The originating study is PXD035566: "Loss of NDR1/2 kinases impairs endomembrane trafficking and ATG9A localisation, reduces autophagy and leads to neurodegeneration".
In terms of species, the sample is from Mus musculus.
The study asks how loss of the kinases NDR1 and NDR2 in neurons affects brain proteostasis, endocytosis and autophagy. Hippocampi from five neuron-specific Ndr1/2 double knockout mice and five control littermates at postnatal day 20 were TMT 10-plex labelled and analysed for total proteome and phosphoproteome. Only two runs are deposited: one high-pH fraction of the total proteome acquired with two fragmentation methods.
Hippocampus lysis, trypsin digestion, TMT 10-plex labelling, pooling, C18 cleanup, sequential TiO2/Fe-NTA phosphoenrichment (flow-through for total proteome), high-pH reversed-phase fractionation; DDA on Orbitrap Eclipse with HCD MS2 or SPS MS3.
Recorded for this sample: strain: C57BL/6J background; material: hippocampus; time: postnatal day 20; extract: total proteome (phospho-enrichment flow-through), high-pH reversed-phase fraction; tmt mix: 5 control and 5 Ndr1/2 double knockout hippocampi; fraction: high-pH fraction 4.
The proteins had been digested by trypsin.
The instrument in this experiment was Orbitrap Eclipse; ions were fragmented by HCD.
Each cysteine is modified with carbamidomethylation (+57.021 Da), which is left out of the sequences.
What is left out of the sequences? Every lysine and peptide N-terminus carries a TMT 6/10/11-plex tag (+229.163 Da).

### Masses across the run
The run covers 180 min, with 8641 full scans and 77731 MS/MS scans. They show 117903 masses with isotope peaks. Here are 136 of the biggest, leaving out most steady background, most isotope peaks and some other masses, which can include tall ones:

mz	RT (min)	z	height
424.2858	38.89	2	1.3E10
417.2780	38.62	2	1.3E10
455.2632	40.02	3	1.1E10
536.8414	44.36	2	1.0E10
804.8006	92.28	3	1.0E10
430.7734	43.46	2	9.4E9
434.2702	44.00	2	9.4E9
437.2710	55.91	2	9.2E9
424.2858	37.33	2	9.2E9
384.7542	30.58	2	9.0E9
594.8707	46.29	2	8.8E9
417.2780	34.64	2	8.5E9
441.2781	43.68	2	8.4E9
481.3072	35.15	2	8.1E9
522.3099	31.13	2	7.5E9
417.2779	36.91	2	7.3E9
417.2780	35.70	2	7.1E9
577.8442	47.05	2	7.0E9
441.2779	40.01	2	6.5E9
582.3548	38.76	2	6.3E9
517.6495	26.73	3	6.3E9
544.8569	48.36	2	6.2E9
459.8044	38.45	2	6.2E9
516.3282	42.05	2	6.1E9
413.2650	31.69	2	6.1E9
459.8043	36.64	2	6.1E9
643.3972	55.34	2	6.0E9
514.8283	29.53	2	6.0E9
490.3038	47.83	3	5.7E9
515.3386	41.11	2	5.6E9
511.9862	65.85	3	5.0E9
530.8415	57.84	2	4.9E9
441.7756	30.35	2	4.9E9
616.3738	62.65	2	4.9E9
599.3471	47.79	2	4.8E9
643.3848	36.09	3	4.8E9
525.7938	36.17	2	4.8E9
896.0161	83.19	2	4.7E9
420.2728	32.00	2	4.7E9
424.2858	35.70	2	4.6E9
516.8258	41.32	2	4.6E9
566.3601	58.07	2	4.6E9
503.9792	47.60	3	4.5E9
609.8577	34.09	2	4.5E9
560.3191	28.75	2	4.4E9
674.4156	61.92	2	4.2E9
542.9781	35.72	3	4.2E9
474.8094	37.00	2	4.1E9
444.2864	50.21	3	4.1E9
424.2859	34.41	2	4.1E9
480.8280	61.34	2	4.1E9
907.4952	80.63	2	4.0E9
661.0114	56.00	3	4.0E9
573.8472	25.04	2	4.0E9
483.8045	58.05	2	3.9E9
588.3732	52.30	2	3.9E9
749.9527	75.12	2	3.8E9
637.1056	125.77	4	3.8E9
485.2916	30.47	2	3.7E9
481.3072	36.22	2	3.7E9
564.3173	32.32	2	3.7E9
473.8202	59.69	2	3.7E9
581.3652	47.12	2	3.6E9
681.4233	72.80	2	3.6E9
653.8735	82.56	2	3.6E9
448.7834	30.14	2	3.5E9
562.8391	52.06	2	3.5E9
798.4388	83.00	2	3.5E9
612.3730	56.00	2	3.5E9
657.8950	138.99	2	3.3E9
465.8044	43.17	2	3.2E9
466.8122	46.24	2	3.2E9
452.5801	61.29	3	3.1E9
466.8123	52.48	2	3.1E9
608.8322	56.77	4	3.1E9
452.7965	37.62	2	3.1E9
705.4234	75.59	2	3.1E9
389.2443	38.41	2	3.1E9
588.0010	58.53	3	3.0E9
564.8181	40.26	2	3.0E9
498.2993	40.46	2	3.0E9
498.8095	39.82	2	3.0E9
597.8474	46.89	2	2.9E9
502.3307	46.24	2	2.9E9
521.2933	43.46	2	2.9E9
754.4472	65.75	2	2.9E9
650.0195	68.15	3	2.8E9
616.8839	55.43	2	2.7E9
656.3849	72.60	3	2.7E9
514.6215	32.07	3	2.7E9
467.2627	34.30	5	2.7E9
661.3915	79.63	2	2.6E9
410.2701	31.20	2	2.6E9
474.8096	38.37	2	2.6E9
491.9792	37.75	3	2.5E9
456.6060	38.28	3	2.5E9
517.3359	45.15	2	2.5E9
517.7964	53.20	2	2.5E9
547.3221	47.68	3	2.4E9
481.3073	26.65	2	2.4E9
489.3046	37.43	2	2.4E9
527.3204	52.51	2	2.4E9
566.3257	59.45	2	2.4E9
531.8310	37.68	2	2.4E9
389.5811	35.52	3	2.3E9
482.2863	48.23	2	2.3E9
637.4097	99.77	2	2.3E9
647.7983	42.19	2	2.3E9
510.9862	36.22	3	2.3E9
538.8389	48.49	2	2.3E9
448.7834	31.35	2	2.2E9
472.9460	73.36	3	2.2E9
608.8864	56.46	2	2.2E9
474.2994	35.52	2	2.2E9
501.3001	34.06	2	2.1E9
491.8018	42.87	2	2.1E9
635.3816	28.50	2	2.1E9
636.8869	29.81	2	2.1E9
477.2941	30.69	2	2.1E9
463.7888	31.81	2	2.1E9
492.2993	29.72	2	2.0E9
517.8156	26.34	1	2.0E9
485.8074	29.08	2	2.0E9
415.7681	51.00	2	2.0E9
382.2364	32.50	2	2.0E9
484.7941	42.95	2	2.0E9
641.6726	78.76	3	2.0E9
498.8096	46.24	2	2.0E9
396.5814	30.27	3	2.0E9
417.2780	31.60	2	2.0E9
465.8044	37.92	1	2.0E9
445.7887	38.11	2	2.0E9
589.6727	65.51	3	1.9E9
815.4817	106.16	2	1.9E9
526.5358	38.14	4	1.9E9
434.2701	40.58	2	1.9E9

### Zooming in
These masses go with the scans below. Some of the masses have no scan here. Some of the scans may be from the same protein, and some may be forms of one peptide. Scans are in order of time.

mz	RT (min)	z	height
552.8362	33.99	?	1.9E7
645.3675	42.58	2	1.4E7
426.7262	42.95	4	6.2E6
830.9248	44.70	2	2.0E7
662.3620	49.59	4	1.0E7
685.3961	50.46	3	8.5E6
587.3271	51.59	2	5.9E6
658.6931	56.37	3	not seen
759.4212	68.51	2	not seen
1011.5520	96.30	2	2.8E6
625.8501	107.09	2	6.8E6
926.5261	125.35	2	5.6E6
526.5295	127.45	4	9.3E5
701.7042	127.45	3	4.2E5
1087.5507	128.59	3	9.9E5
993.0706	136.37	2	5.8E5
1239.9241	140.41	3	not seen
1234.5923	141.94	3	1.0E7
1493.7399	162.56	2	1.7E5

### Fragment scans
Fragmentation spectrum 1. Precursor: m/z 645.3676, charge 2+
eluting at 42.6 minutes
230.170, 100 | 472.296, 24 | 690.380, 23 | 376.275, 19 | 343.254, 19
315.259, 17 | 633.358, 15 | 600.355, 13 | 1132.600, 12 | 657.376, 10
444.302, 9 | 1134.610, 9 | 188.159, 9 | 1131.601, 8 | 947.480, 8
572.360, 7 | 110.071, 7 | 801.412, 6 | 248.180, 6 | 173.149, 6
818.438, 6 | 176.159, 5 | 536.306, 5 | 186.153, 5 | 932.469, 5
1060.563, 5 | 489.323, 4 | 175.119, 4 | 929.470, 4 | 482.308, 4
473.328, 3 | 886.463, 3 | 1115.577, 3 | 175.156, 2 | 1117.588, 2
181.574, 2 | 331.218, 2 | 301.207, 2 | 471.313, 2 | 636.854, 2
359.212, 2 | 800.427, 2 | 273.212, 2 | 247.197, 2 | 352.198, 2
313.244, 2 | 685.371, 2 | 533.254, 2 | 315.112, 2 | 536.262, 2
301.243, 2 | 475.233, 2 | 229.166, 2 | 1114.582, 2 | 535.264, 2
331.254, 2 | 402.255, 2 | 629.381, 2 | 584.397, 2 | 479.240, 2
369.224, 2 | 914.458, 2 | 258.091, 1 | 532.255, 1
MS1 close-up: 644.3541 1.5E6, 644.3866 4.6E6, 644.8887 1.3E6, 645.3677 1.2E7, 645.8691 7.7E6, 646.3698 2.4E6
Shortlist:
#1 LEQGPCK (99%)
Protein: G protein-coupled receptor kinase 6 (Grk6, O70293)
Annotation: 230.170 is intact tag | 258.091 is internal PC | 315.112 is internal GPC | 315.259 is a1+ | 343.254 is b1+ | 376.275 is y1+ | 444.302 is a2+ | 472.296 is b2+ | 536.306 is y2+ | 572.360 is a3+ | 600.355 is b3+ | 629.381 is a4+ | 633.358 is y3+ | 636.854 is parent-NH3++ | 657.376 is b4+ | 690.380 is y4+ | 801.412 is y5-NH3+ | 818.438 is y5+ | 886.463 is a6+ | 914.458 is b6+ | 929.470 is y6-H2O+ | 947.480 is y6+

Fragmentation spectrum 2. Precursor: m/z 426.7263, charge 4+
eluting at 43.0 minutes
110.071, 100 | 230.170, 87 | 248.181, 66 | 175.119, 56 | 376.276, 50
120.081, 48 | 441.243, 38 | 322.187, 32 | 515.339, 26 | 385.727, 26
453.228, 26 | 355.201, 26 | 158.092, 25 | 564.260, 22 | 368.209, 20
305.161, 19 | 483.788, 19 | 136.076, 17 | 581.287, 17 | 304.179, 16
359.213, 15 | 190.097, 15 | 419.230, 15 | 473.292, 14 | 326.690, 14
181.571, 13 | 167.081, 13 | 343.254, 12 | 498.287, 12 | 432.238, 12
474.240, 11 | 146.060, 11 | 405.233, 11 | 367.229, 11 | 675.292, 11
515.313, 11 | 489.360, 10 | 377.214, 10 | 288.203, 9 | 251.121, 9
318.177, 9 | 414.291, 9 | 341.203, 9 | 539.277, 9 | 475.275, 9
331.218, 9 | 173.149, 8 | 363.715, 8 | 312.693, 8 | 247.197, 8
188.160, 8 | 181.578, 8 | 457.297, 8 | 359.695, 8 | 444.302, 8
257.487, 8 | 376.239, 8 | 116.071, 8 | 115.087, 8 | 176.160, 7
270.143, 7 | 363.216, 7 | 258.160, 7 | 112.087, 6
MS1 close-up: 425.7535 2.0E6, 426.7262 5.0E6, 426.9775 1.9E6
Shortlist:
#1 ERHTQLEQMFR (99%)
Protein: Ribosome maturation protein SBDS (Sbds, P70122)
Annotation: 110.071 is immonium H | 112.087 is immonium R-NH3 | 120.081 is immonium F | 158.092 is y1-NH3+ | 175.119 is y1+ | 230.170 is intact tag | 258.160 is b2++ | 304.179 is y2-H2O+ | 305.161 is y2-NH3+ | 318.177 is b3-NH3++ | 322.187 is y2+ | 326.690 is b3++ | 331.218 is a1+ | 359.213 is b1+ | 368.209 is b4-H2O++ | 377.214 is b4++ | 432.238 is b5-H2O++ | 441.243 is b5++ | 453.228 is y3+ | 498.287 is b2-NH3+ | 515.313 is b2+ | 564.260 is y4-NH3+ | 581.287 is y4+

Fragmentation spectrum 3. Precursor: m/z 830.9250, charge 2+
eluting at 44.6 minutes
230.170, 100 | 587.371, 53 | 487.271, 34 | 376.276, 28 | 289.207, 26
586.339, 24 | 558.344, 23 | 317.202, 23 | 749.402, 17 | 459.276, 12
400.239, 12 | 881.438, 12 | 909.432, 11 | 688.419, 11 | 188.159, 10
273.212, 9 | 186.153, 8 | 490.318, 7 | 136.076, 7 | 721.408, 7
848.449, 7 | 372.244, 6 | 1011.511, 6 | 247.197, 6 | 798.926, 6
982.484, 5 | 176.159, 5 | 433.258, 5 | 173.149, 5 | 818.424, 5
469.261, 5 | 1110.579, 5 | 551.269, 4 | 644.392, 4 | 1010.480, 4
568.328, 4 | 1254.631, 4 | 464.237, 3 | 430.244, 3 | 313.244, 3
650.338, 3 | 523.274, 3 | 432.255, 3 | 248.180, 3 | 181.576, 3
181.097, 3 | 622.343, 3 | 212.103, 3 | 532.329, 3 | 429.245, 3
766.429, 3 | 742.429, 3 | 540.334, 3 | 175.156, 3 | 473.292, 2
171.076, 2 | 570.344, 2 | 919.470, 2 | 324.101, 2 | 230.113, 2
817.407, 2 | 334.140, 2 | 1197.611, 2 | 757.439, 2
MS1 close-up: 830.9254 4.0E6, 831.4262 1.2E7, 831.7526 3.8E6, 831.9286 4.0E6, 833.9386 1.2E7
Shortlist:
#1 SM[+15.9949]SVYCTPNK (99%)
Protein: Sarcoplasmic/endoplasmic reticulum calcium ATPase 2 (Atp2a2, O55143)
Annotation: 136.076 is immonium Y | 230.170 is intact tag | 289.207 is a1+ | 317.202 is b1+ | 334.140 is internal M[+15.9949]SV | 376.276 is y1+ | 400.239 is b2-CH4SO+ | 464.237 is b2+ | 473.292 is y2-NH3+ | 487.271 is b3-CH4SO+ | 490.318 is y2+ | 523.274 is a3+ | 551.269 is b3+ | 570.344 is y3-NH3+ | 586.339 is b4-CH4SO+ | 587.371 is y3+ | 622.343 is a4+ | 650.338 is b4+ | 688.419 is y4+ | 749.402 is b5-CH4SO+ | 798.926 is parent-CH4SO++ | 848.449 is y5+ | 909.432 is b6-CH4SO+ | 1010.480 is b7-CH4SO+ | 1011.511 is y6+ | 1110.579 is y7+ | 1197.611 is y8+

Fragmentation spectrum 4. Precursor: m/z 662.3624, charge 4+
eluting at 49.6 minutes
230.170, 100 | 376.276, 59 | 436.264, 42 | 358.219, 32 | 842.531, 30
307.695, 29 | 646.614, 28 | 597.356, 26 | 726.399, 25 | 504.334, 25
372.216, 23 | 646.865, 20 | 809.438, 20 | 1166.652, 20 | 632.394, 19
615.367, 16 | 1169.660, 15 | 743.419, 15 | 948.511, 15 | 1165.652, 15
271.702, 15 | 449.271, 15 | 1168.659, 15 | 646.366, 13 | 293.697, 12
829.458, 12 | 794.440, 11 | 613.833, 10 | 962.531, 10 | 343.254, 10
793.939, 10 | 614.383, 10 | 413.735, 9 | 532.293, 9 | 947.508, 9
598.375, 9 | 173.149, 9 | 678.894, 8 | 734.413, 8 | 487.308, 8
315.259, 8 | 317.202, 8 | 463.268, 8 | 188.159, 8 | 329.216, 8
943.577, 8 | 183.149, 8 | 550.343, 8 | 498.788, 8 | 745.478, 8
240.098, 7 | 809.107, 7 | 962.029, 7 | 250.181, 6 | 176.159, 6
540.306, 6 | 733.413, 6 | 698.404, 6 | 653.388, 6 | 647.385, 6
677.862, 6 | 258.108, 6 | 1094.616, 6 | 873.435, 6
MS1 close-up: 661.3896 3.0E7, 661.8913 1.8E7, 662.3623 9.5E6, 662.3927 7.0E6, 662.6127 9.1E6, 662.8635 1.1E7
Shortlist:
#1 IRDEM[+15.9949]VATEQERTPLQQK (99%)
Protein: Sarcoplasmic/endoplasmic reticulum calcium ATPase 2 (Atp2a2, O55143)
Annotation: 230.170 is intact tag | 250.181 is b2++ | 307.695 is b3++ | 315.259 is a1+ | 343.254 is b1+ | 372.216 is b4++ | 376.276 is y1+ | 487.308 is y2-NH3+ | 504.334 is y2+ | 550.343 is y7++ | 597.356 is b3-NH3+ | 614.383 is b3+ | 615.367 is y3-NH3+ | 632.394 is y3+ | 646.366 is parent-CH4SO++++ | 646.614 is parent-CH4SO++++ isotope | 646.865 is parent-CH4SO++++ 2nd isotope | 678.894 is y9++ | 726.399 is b4-NH3+ | 734.413 is y10-H2O++ | 743.419 is b4+ | 745.478 is y4+ | 793.939 is y11++ | 794.440 is y11++ isotope | 829.458 is y12++ | 842.531 is y5+ | 873.435 is b5-NH3+ | 943.577 is y6+

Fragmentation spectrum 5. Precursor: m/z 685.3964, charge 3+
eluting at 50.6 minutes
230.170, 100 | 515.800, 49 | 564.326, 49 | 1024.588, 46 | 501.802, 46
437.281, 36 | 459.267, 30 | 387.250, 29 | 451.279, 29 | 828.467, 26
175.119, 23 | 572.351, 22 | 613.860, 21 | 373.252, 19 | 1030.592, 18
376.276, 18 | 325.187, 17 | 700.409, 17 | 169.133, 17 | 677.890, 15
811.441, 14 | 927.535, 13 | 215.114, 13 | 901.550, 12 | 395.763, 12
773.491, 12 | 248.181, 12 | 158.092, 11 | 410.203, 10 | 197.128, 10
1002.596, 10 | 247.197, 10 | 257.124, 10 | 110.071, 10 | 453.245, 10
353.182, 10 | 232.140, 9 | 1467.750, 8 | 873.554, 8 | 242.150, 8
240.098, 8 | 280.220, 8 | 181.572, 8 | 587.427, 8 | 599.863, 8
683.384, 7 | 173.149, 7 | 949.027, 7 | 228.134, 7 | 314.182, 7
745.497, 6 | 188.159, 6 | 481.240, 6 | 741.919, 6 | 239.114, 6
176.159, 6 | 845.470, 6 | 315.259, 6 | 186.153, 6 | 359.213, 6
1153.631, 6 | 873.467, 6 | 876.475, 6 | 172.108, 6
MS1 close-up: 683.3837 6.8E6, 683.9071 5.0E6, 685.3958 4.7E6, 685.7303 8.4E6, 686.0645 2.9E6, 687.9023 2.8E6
Shortlist:
#1 KGEQEPVQQLGAVGR (99%)
Protein: Immunoglobulin superfamily member 1 (Igsf1, Q7TQA1)
Annotation: 158.092 is y1-NH3+ | 169.133 is internal PV-CO | 175.119 is y1+ | 197.128 is internal PV | 215.114 is y2-NH3+ | 228.134 is internal VQ | 230.170 is intact tag | 232.140 is y2+ | 242.150 is internal QL | 257.124 is internal QQ | 314.182 is y3-NH3+ | 325.187 is internal PVQ | 387.250 is b3++ | 451.279 is b4++ | 453.245 is internal PVQQ | 459.267 is y5+ | 515.800 is b5++ | 564.326 is b6++ | 572.351 is y6+ | 587.427 is b1+ | 613.860 is b7++ | 677.890 is b8++ | 683.384 is y7-NH3+ | 700.409 is y7+ | 741.919 is b9++ | 745.497 is a3+ | 773.491 is b3+ | 811.441 is y8-NH3+ | 828.467 is y8+ | 873.554 is a4+ | 901.550 is b4+ | 927.535 is y9+ | 1002.596 is a5+ | 1024.588 is y10+ | 1030.592 is b5+ | 1153.631 is y11+ | 1467.750 is y14+

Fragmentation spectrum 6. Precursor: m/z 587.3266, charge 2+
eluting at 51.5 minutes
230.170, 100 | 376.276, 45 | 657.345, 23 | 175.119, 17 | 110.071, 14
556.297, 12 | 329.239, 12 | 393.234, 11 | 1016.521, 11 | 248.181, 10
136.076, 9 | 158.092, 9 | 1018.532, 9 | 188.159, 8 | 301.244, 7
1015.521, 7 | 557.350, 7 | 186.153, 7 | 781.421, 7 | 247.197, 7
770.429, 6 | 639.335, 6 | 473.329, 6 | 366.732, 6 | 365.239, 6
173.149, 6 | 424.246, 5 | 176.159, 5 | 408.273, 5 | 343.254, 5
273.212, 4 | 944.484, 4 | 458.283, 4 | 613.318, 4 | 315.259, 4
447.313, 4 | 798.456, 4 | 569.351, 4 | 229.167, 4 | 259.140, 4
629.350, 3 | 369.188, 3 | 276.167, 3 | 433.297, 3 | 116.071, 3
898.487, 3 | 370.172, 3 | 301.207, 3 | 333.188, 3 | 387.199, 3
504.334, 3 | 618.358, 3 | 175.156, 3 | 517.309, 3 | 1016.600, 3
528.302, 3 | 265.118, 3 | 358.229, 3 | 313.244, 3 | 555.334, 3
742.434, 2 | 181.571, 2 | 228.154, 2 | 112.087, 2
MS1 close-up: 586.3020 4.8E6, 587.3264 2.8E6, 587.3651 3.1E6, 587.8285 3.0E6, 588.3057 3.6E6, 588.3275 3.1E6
Shortlist:
#1 YYTIQTR (99%)
Protein: Protein sidekick-2 (Sdk2, Q6V4S5)
Annotation: 112.087 is immonium R-NH3 | 136.076 is immonium Y | 158.092 is y1-NH3+ | 175.119 is y1+ | 230.170 is intact tag | 259.140 is y2-NH3+ | 276.167 is y2+ | 365.239 is a1+ | 387.199 is y3-NH3+ | 393.234 is b1+ | 517.309 is y4+ | 528.302 is a2+ | 556.297 is b2+ | 618.358 is y5+ | 629.350 is a3+ | 639.335 is b3-H2O+ | 657.345 is b3+ | 742.434 is a4+ | 770.429 is b4+ | 781.421 is y6+ | 898.487 is b5+

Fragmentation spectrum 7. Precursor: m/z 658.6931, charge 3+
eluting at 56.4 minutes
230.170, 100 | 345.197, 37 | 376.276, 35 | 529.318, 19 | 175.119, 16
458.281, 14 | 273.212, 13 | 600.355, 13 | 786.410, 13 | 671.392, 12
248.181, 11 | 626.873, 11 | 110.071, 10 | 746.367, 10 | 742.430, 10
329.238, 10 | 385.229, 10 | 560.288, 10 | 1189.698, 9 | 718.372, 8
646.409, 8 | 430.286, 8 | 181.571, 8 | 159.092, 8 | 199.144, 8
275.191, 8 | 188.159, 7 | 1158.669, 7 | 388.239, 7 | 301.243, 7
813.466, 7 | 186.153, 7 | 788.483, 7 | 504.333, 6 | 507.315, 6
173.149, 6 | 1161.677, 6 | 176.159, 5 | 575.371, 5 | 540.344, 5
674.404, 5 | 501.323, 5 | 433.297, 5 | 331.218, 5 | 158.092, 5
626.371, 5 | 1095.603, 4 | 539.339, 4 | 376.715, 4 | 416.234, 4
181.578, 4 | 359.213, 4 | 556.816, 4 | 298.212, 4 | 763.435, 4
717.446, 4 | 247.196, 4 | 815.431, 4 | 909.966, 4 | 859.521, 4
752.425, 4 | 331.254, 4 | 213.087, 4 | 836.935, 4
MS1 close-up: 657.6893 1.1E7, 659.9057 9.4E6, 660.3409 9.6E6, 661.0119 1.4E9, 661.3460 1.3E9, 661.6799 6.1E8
Shortlist:
#1 DGTGWIATRPASEQVR via the M+1 peak (55%)
Protein: Immunoglobulin superfamily member 1 (Igsf1, Q7TQA1), if the peptide is right
Annotation: 158.092 is y1-NH3+ | 159.092 is immonium W | 175.119 is y1+ | 230.170 is intact tag | 345.197 is b1+ | 560.288 is b4+ | 718.372 is a5+ | 746.367 is b5+ | 786.410 is y7+

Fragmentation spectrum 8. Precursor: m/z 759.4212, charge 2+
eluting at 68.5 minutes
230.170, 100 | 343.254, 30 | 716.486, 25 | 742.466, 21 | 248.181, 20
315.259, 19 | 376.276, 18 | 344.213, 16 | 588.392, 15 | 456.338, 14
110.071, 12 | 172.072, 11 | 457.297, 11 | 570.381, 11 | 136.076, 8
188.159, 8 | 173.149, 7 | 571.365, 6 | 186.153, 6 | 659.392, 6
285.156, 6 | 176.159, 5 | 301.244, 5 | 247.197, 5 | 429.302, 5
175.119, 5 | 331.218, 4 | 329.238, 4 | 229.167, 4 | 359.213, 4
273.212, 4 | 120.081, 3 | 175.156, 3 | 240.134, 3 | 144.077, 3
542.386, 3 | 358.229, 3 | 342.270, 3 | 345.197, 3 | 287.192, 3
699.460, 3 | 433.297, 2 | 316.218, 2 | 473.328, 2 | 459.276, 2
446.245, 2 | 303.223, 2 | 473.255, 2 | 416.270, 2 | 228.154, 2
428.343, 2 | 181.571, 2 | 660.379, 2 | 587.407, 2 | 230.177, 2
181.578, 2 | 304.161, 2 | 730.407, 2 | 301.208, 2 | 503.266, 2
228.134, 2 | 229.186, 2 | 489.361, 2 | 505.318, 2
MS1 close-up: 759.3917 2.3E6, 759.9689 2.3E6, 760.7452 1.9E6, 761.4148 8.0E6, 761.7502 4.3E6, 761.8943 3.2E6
Shortlist:
#1 VSWQEPGEK (90%)
Protein: Protein sidekick-2 (Sdk2, Q6V4S5)
Annotation: 230.170 is intact tag | 301.244 is a1+ | 329.238 is b1+ | 376.276 is y1+ | 416.270 is b2+ | 505.318 is y2+ | 659.392 is y4+ | 730.407 is b4+

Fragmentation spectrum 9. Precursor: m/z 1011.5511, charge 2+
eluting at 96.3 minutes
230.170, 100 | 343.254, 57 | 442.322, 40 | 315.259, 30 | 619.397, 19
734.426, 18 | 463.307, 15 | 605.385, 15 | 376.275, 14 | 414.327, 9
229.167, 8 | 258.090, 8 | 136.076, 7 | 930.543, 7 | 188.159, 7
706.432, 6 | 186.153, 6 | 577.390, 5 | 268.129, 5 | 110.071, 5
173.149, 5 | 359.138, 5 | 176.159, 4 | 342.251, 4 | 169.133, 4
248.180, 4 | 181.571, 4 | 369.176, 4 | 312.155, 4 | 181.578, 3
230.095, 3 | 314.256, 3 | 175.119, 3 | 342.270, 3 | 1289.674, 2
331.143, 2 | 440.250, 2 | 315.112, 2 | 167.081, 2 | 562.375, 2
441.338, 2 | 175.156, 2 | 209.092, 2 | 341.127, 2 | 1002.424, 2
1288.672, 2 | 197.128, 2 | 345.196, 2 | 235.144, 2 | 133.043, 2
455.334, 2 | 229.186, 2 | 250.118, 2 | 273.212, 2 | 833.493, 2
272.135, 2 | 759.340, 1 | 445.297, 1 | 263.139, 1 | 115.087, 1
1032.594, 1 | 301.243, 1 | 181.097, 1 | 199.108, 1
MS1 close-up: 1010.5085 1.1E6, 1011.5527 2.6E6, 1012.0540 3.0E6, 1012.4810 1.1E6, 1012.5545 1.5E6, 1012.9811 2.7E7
Shortlist:
#1 LVYEPCTPVDGVSK (99%)
Protein: Protein sidekick-2 (Sdk2, Q6V4S5)
Annotation: 133.043 is immonium C(cam) | 136.076 is immonium Y | 169.133 is internal PV-CO | 181.097 is internal TP-H2O | 197.128 is internal PV | 199.108 is internal TP | 230.095 is internal PC-CO | 230.170 is intact tag | 235.144 is internal VY-CO | 258.090 is internal PC | 263.139 is internal VY | 312.155 is internal PVD | 315.259 is a1+ | 341.127 is internal PCT-H2O | 343.254 is b1+ | 359.138 is internal PCT | 369.176 is internal PVDG | 376.275 is y1+ | 414.327 is a2+ | 442.322 is b2+ | 445.297 is y2-H2O+ | 463.307 is y2+ | 562.375 is y3+ | 577.390 is a3+ | 605.385 is b3+ | 619.397 is y4+ | 706.432 is a4+ | 734.426 is b4+ | 833.493 is y6+ | 930.543 is y7+ | 1288.672 is b9+ | 1289.674 is b9+ isotope

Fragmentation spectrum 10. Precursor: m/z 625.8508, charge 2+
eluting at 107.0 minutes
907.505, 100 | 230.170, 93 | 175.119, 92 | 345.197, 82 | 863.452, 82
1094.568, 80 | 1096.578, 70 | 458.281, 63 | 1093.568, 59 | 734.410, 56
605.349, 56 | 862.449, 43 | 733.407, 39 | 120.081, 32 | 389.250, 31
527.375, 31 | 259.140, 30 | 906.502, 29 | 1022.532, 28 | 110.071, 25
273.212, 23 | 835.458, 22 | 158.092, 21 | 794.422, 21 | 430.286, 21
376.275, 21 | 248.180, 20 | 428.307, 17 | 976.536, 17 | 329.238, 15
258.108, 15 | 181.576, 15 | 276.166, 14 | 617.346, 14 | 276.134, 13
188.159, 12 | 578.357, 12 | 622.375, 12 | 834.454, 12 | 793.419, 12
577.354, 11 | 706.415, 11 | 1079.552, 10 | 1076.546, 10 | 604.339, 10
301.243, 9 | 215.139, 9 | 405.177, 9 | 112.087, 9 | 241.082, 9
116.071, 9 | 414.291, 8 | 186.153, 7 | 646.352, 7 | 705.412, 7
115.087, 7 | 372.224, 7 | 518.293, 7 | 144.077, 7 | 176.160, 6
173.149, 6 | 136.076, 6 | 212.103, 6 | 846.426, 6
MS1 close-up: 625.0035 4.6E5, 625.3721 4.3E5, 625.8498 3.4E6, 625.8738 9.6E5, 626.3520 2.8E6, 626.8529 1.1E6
Shortlist:
#1 DLFQELTR (99%)
Protein: G protein-coupled receptor kinase 6 (Grk6, O70293)
Annotation: 112.087 is immonium R-NH3 | 120.081 is immonium F | 158.092 is y1-NH3+ | 175.119 is y1+ | 230.170 is intact tag | 259.140 is y2-NH3+ | 276.166 is y2+ | 345.197 is b1+ | 372.224 is y3-NH3+ | 389.250 is y3+ | 405.177 is internal FQE | 430.286 is a2+ | 458.281 is b2+ | 518.293 is y4+ | 577.354 is a3+ | 605.349 is b3+ | 646.352 is y5+ | 705.412 is a4+ | 733.407 is b4+ | 793.419 is y6+ | 834.454 is a5+ | 862.449 is b5+ | 906.502 is y7+

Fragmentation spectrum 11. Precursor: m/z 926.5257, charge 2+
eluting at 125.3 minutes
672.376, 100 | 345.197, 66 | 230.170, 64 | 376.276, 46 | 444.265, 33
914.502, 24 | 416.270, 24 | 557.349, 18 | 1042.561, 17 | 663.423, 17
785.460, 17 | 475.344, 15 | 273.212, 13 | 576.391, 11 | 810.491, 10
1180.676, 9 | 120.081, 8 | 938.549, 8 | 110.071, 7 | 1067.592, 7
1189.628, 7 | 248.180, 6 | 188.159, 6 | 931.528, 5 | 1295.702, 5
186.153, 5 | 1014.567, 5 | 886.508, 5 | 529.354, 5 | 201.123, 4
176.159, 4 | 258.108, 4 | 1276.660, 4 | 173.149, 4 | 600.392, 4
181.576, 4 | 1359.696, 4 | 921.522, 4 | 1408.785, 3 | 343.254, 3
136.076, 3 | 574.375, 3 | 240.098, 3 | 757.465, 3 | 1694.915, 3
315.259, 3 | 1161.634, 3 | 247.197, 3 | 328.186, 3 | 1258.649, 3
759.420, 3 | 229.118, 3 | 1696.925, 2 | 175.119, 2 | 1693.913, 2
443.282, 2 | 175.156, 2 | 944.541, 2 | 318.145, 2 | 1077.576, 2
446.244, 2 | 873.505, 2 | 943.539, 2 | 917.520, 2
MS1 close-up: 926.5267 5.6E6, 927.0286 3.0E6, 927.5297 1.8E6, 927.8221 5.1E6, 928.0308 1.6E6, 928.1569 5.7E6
Shortlist:
#1 DVLDIEQFSTVK (99%)
Protein: G protein-coupled receptor kinase 6 (Grk6, O70293) (or a close relative)
Annotation: 120.081 is immonium F | 201.123 is internal TV | 229.118 is internal LD | 230.170 is intact tag | 240.098 is internal EQ-H2O | 258.108 is internal EQ | 328.186 is internal VLD | 345.197 is b1+ | 376.276 is y1+ | 416.270 is a2+ | 444.265 is b2+ | 475.344 is y2+ | 529.354 is a3+ | 557.349 is b3+ | 576.391 is y3+ | 663.423 is y4+ | 672.376 is b4+ | 757.465 is a5+ | 785.460 is b5+ | 810.491 is y5+ | 886.508 is a6+ | 914.502 is b6+ | 917.520 is parent-H2O++ | 921.522 is y6-NH3+ | 938.549 is y6+ | 1014.567 is a7+ | 1042.561 is b7+ | 1067.592 is y7+ | 1161.634 is a8+ | 1180.676 is y8+ | 1189.628 is b8+ | 1258.649 is b9-H2O+ | 1276.660 is b9+ | 1295.702 is y9+ | 1359.696 is b10-H2O+ | 1408.785 is y10+

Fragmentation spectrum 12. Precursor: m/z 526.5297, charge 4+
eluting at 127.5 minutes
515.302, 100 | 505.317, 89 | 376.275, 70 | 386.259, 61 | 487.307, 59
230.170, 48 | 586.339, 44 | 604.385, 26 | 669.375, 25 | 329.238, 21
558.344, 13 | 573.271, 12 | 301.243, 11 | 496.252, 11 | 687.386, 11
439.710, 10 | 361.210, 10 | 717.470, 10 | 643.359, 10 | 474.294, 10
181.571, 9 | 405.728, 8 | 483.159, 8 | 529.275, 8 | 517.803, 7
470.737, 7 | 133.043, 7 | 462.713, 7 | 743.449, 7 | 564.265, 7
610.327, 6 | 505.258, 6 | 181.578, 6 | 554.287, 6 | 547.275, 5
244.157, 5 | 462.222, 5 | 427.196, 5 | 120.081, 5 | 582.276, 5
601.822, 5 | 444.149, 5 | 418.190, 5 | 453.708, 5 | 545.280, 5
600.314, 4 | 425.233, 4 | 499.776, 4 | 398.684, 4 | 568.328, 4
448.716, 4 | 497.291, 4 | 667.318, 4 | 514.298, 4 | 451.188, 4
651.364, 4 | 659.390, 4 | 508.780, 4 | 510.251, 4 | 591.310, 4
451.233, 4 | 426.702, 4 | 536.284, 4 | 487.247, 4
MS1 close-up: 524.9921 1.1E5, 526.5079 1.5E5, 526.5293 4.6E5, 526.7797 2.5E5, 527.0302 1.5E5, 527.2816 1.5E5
Shortlist:
#1 VGEATETALTCLVEK, carrying an aluminium ion in place of three protons (+23.958 Da) at an undetermined site (90%)
Protein: Sarcoplasmic/endoplasmic reticulum calcium ATPase 2 (Atp2a2, O55143) (or a close relative)
Annotation: 133.043 is immonium C(cam) | 230.170 is intact tag | 301.243 is a1+ | 329.238 is b1+ | 376.275 is y1+ | 386.259 is b2+ | 451.233 is y5++ | 487.307 is a3+ | 497.291 is b3-H2O+ | 515.302 is b3+ | 529.275 is y2+ | 558.344 is a4+ | 568.328 is b4-H2O+ | 586.339 is b4+ | 610.327 is y3-H2O+ | 659.390 is a5+ | 669.375 is b5-H2O+ | 687.386 is b5+

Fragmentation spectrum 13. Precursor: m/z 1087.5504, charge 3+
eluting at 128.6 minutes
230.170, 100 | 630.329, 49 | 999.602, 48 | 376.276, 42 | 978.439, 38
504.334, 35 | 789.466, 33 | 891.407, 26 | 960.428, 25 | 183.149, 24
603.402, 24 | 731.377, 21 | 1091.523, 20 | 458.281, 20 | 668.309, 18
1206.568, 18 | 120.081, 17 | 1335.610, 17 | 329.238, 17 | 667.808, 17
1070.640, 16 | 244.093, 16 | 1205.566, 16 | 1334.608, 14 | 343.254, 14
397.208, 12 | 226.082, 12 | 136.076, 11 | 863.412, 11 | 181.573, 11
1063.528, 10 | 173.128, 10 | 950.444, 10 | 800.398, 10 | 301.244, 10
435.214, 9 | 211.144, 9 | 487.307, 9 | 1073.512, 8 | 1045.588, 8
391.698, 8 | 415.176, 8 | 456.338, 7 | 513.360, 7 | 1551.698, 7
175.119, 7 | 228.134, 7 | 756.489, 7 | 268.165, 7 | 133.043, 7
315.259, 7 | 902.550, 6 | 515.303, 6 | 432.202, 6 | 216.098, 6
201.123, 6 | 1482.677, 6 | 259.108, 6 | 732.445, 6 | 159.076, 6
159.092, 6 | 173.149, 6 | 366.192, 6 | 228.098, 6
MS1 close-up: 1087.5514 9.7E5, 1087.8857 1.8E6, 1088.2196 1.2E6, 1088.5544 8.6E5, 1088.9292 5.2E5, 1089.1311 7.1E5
Shortlist:
#1 VEGDTCSLNEFSITGSTYAPIGEVQK (99%)
Protein: Sarcoplasmic/endoplasmic reticulum calcium ATPase 2 (Atp2a2, O55143)
Annotation: 120.081 is immonium F | 133.043 is immonium C(cam) | 136.076 is immonium Y | 159.076 is internal TG | 173.128 is internal SL-CO | 183.149 is internal PI-CO | 201.123 is internal SL | 211.144 is internal PI | 216.098 is internal NE-CO | 226.082 is internal NE-H2O | 228.134 is internal LN | 230.170 is intact tag | 244.093 is internal NE | 268.165 is internal PIG | 301.244 is a1+ | 329.238 is b1+ | 376.276 is y1+ | 397.208 is internal PIGE | 458.281 is b2+ | 487.307 is a3+ | 504.334 is y2+ | 515.303 is b3+ | 603.402 is y3+ | 630.329 is b4+ | 731.377 is b5+ | 732.445 is y4+ | 789.466 is y5+ | 863.412 is a6+ | 891.407 is b6+ | 902.550 is y6+ | 950.444 is a7+ | 960.428 is b7-H2O+ | 978.439 is b7+ | 999.602 is y7+ | 1063.528 is a8+ | 1070.640 is y8+ | 1073.512 is b8-H2O+ | 1091.523 is b8+ | 1205.566 is b9+ | 1206.568 is b9+ isotope | 1334.608 is b10+ | 1335.610 is b10+ isotope

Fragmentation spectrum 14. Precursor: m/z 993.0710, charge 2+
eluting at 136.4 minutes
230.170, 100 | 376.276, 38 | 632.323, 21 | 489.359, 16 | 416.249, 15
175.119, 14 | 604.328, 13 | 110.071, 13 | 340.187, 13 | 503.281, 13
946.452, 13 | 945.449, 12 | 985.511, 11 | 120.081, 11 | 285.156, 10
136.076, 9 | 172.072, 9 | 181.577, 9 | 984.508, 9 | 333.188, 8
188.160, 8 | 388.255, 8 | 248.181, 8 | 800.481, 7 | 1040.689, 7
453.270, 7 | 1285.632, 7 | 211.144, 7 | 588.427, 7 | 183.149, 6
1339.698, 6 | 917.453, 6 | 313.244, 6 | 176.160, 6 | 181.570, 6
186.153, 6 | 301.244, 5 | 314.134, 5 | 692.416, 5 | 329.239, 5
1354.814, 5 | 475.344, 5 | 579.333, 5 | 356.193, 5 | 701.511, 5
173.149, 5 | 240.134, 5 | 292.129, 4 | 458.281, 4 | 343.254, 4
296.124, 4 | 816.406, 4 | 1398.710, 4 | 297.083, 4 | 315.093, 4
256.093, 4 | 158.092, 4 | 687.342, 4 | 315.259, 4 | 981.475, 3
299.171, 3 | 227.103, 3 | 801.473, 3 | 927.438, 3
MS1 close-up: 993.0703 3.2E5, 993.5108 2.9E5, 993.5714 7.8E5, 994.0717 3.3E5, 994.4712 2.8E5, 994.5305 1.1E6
Shortlist:
#1 WSEPSEPLELVIK (99%)
Protein: Immunoglobulin superfamily member 1 (Igsf1, Q7TQA1)
Annotation: 230.170 is intact tag | 296.124 is internal SEP-H2O | 314.134 is internal SEP | 340.187 is internal EPL | 376.276 is y1+ | 388.255 is a1+ | 416.249 is b1+ | 453.270 is internal PLEL | 489.359 is y2+ | 503.281 is b2+ | 588.427 is y3+ | 604.328 is a3+ | 632.323 is b3+ | 701.511 is y4+ | 816.406 is b5+ | 917.453 is a6+ | 927.438 is b6-H2O+ | 945.449 is b6+ | 946.452 is b6+ isotope | 1040.689 is y7+

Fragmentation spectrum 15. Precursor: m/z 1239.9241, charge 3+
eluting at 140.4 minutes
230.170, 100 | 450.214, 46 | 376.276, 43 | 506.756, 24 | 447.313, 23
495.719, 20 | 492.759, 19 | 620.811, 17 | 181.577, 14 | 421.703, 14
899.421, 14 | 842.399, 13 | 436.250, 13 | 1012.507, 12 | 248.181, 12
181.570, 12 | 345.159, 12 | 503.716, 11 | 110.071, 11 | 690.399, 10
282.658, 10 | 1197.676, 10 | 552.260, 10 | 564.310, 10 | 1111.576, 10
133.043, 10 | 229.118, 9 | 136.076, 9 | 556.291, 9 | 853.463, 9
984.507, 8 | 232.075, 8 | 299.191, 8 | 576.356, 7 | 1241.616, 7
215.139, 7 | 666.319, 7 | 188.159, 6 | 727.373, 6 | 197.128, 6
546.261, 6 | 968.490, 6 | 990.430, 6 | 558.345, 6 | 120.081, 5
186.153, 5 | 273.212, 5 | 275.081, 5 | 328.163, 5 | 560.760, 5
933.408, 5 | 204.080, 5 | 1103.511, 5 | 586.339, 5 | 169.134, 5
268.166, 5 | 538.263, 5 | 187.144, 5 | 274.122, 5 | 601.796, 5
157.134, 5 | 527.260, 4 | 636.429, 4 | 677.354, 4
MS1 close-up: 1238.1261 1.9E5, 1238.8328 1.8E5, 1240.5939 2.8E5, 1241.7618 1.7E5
Shortlist: no confident match

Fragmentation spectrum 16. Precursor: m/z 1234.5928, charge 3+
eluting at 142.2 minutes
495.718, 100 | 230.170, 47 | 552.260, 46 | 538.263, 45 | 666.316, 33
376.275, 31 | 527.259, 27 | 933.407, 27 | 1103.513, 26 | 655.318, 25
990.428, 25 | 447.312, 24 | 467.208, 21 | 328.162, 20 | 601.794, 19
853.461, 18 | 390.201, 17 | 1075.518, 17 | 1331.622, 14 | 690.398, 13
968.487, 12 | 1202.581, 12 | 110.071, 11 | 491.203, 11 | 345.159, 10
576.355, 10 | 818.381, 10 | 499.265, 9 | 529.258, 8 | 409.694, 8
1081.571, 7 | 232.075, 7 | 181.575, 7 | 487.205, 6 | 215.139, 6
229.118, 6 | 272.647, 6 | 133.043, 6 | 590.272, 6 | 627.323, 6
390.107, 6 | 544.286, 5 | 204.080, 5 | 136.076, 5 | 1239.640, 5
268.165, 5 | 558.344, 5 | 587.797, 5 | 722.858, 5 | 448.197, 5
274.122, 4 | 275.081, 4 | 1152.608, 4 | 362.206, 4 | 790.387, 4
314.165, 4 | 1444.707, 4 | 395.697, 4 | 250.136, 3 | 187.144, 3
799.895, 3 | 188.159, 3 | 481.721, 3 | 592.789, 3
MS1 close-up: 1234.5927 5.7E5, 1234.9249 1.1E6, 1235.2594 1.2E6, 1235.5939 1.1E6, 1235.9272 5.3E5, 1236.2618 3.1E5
Shortlist:
#1 CHQYDGLVELATICALCNDSALDYNEAK (99%)
Protein: Sarcoplasmic/endoplasmic reticulum calcium ATPase 2 (Atp2a2, O55143)
Annotation: 110.071 is immonium H | 133.043 is immonium C(cam) | 136.076 is immonium Y | 187.144 is internal TI-CO | 204.080 is internal CA-CO | 215.139 is internal TI | 229.118 is internal VE | 230.170 is intact tag | 232.075 is internal CA | 274.122 is internal IC | 275.081 is internal CN | 328.162 is b3++ | 345.159 is internal ICA | 362.206 is a1+ | 376.275 is y1+ | 390.107 is internal CND | 390.201 is b1+ | 409.694 is b4++ | 447.312 is y2+ | 467.208 is b5++ | 487.205 is b6-NH3++ | 495.718 is b6++ | 499.265 is a2+ | 527.259 is b2+ | 552.260 is b7++ | 558.344 is y3-H2O+ | 576.355 is y3+ | 592.789 is b8-H2O++ | 601.794 is b8++ | 627.323 is a3+ | 655.318 is b3+ | 666.316 is b9++ | 690.398 is y4+ | 722.858 is b10++ | 790.387 is a4+ | 799.895 is b12-H2O++ | 818.381 is b4+ | 853.461 is y5+ | 933.407 is b5+ | 968.487 is y6+ | 990.428 is b6+ | 1075.518 is a7+ | 1081.571 is y7+ | 1103.513 is b7+ | 1152.608 is y8+ | 1202.581 is b8+ | 1239.640 is y9+ | 1331.622 is b9+ | 1444.707 is b10+

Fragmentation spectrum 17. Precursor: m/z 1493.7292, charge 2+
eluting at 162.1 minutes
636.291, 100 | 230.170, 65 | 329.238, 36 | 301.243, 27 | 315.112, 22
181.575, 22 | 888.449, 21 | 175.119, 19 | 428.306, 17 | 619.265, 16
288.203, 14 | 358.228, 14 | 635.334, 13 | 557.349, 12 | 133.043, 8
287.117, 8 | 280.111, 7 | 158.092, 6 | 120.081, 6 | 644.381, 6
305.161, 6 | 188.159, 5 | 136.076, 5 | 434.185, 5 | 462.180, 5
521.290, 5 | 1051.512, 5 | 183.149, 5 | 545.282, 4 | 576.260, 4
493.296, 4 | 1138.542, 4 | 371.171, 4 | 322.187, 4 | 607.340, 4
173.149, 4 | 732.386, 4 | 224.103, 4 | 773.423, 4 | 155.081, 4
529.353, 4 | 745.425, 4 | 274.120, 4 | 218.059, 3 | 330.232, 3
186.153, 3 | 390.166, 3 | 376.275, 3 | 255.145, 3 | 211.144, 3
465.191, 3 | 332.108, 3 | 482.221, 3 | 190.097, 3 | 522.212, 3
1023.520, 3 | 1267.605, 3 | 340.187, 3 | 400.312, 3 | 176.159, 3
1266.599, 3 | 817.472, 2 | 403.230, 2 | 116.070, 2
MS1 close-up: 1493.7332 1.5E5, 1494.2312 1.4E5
Shortlist:
#1 VVESEDYSQQLEIVCLIDPGCFR via the M+1 peak (99%)
Protein: Ribosome maturation protein SBDS (Sbds, P70122)
Annotation: 120.081 is immonium F | 133.043 is immonium C(cam) | 136.076 is immonium Y | 155.081 is internal PG | 158.092 is y1-NH3+ | 175.119 is y1+ | 218.059 is internal GC | 230.170 is intact tag | 274.120 is internal CL | 301.243 is a1+ | 305.161 is y2-NH3+ | 315.112 is internal PGC | 322.187 is y2+ | 329.238 is b1+ | 332.108 is internal SED | 400.312 is a2+ | 428.306 is b2+ | 462.180 is internal PGCF | 465.191 is y3-NH3+ | 482.221 is y3+ | 522.212 is y4-NH3+ | 529.353 is a3+ | 557.349 is b3+ | 619.265 is y5-NH3+ | 636.291 is y5+ | 644.381 is b4+ | 745.425 is a5+ | 773.423 is b5+ | 888.449 is b6+ | 1023.520 is a7+ | 1051.512 is b7+ | 1138.542 is b8+ | 1266.599 is b9+ | 1267.605 is b9+ isotope

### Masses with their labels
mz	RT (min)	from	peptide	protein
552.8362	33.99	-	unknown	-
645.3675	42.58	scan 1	LEQGPCK	Grk6
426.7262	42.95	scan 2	ERHTQLEQMFR	Sbds
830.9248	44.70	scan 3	SM[+15.9949]SVYCTPNK	Atp2a2
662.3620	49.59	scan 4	IRDEM[+15.9949]VATEQERTPLQQK	Atp2a2
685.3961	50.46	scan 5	KGEQEPVQQLGAVGR	Igsf1
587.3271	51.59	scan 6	YYTIQTR	Sdk2
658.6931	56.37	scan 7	DGTGWIATRPASEQVR via the M+1 peak (uncertain)	Igsf1, if the peptide is right
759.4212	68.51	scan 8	VSWQEPGEK	Sdk2
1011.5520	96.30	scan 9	LVYEPCTPVDGVSK	Sdk2
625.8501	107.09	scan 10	DLFQELTR	Grk6
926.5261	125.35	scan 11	DVLDIEQFSTVK	Grk6 (or a close relative)
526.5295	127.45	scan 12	VGEATETALTCLVEK with an aluminium ion in place of three protons (+23.958 Da); the site is not settled	Atp2a2 (or a close relative)
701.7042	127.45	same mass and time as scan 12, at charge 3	VGEATETALTCLVEK with an aluminium ion in place of three protons (+23.958 Da) (unlocalised)	Atp2a2 (or a close relative)
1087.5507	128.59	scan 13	VEGDTCSLNEFSITGSTYAPIGEVQK	Atp2a2
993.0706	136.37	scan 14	WSEPSEPLELVIK	Igsf1
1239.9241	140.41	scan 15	unknown	-
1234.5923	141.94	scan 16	CHQYDGLVELATICALCNDSALDYNEAK	Atp2a2
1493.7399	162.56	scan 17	VVESEDYSQQLEIVCLIDPGCFR via the M+1 peak	Sbds

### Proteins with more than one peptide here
- Scans 1, 10 and 11: 3 peptides of G protein-coupled receptor kinase 6 (Grk6, O70293). These scans cover residues 133-147 and 476-487 of its 576 residues. 1 of the peptides could also come from a close relative.
- Scans 2 and 17: 2 peptides of Ribosome maturation protein SBDS (Sbds, P70122). These scans cover residues 99-109 and 196-218 of its 250 residues.
- Scans 3, 4, 12, 13 and 16: 5 peptides of Sarcoplasmic/endoplasmic reticulum calcium ATPase 2 (Atp2a2, O55143). These scans cover residues 235-252, 372-397, 404-431, 437-451 and 493-502 of its 1044 residues. 1 of the peptides could also come from a close relative.
- Scans 5 and 14: 2 peptides of Immunoglobulin superfamily member 1 (Igsf1, Q7TQA1). These scans cover residues 698-712 and 742-754 of its 1317 residues. Scan 7 may belong here too.
- Scans 6, 8 and 9: 3 peptides of Protein sidekick-2 (Sdk2, Q6V4S5). These scans cover residues 917-925, 1438-1444 and 1763-1776 of its 2176 residues.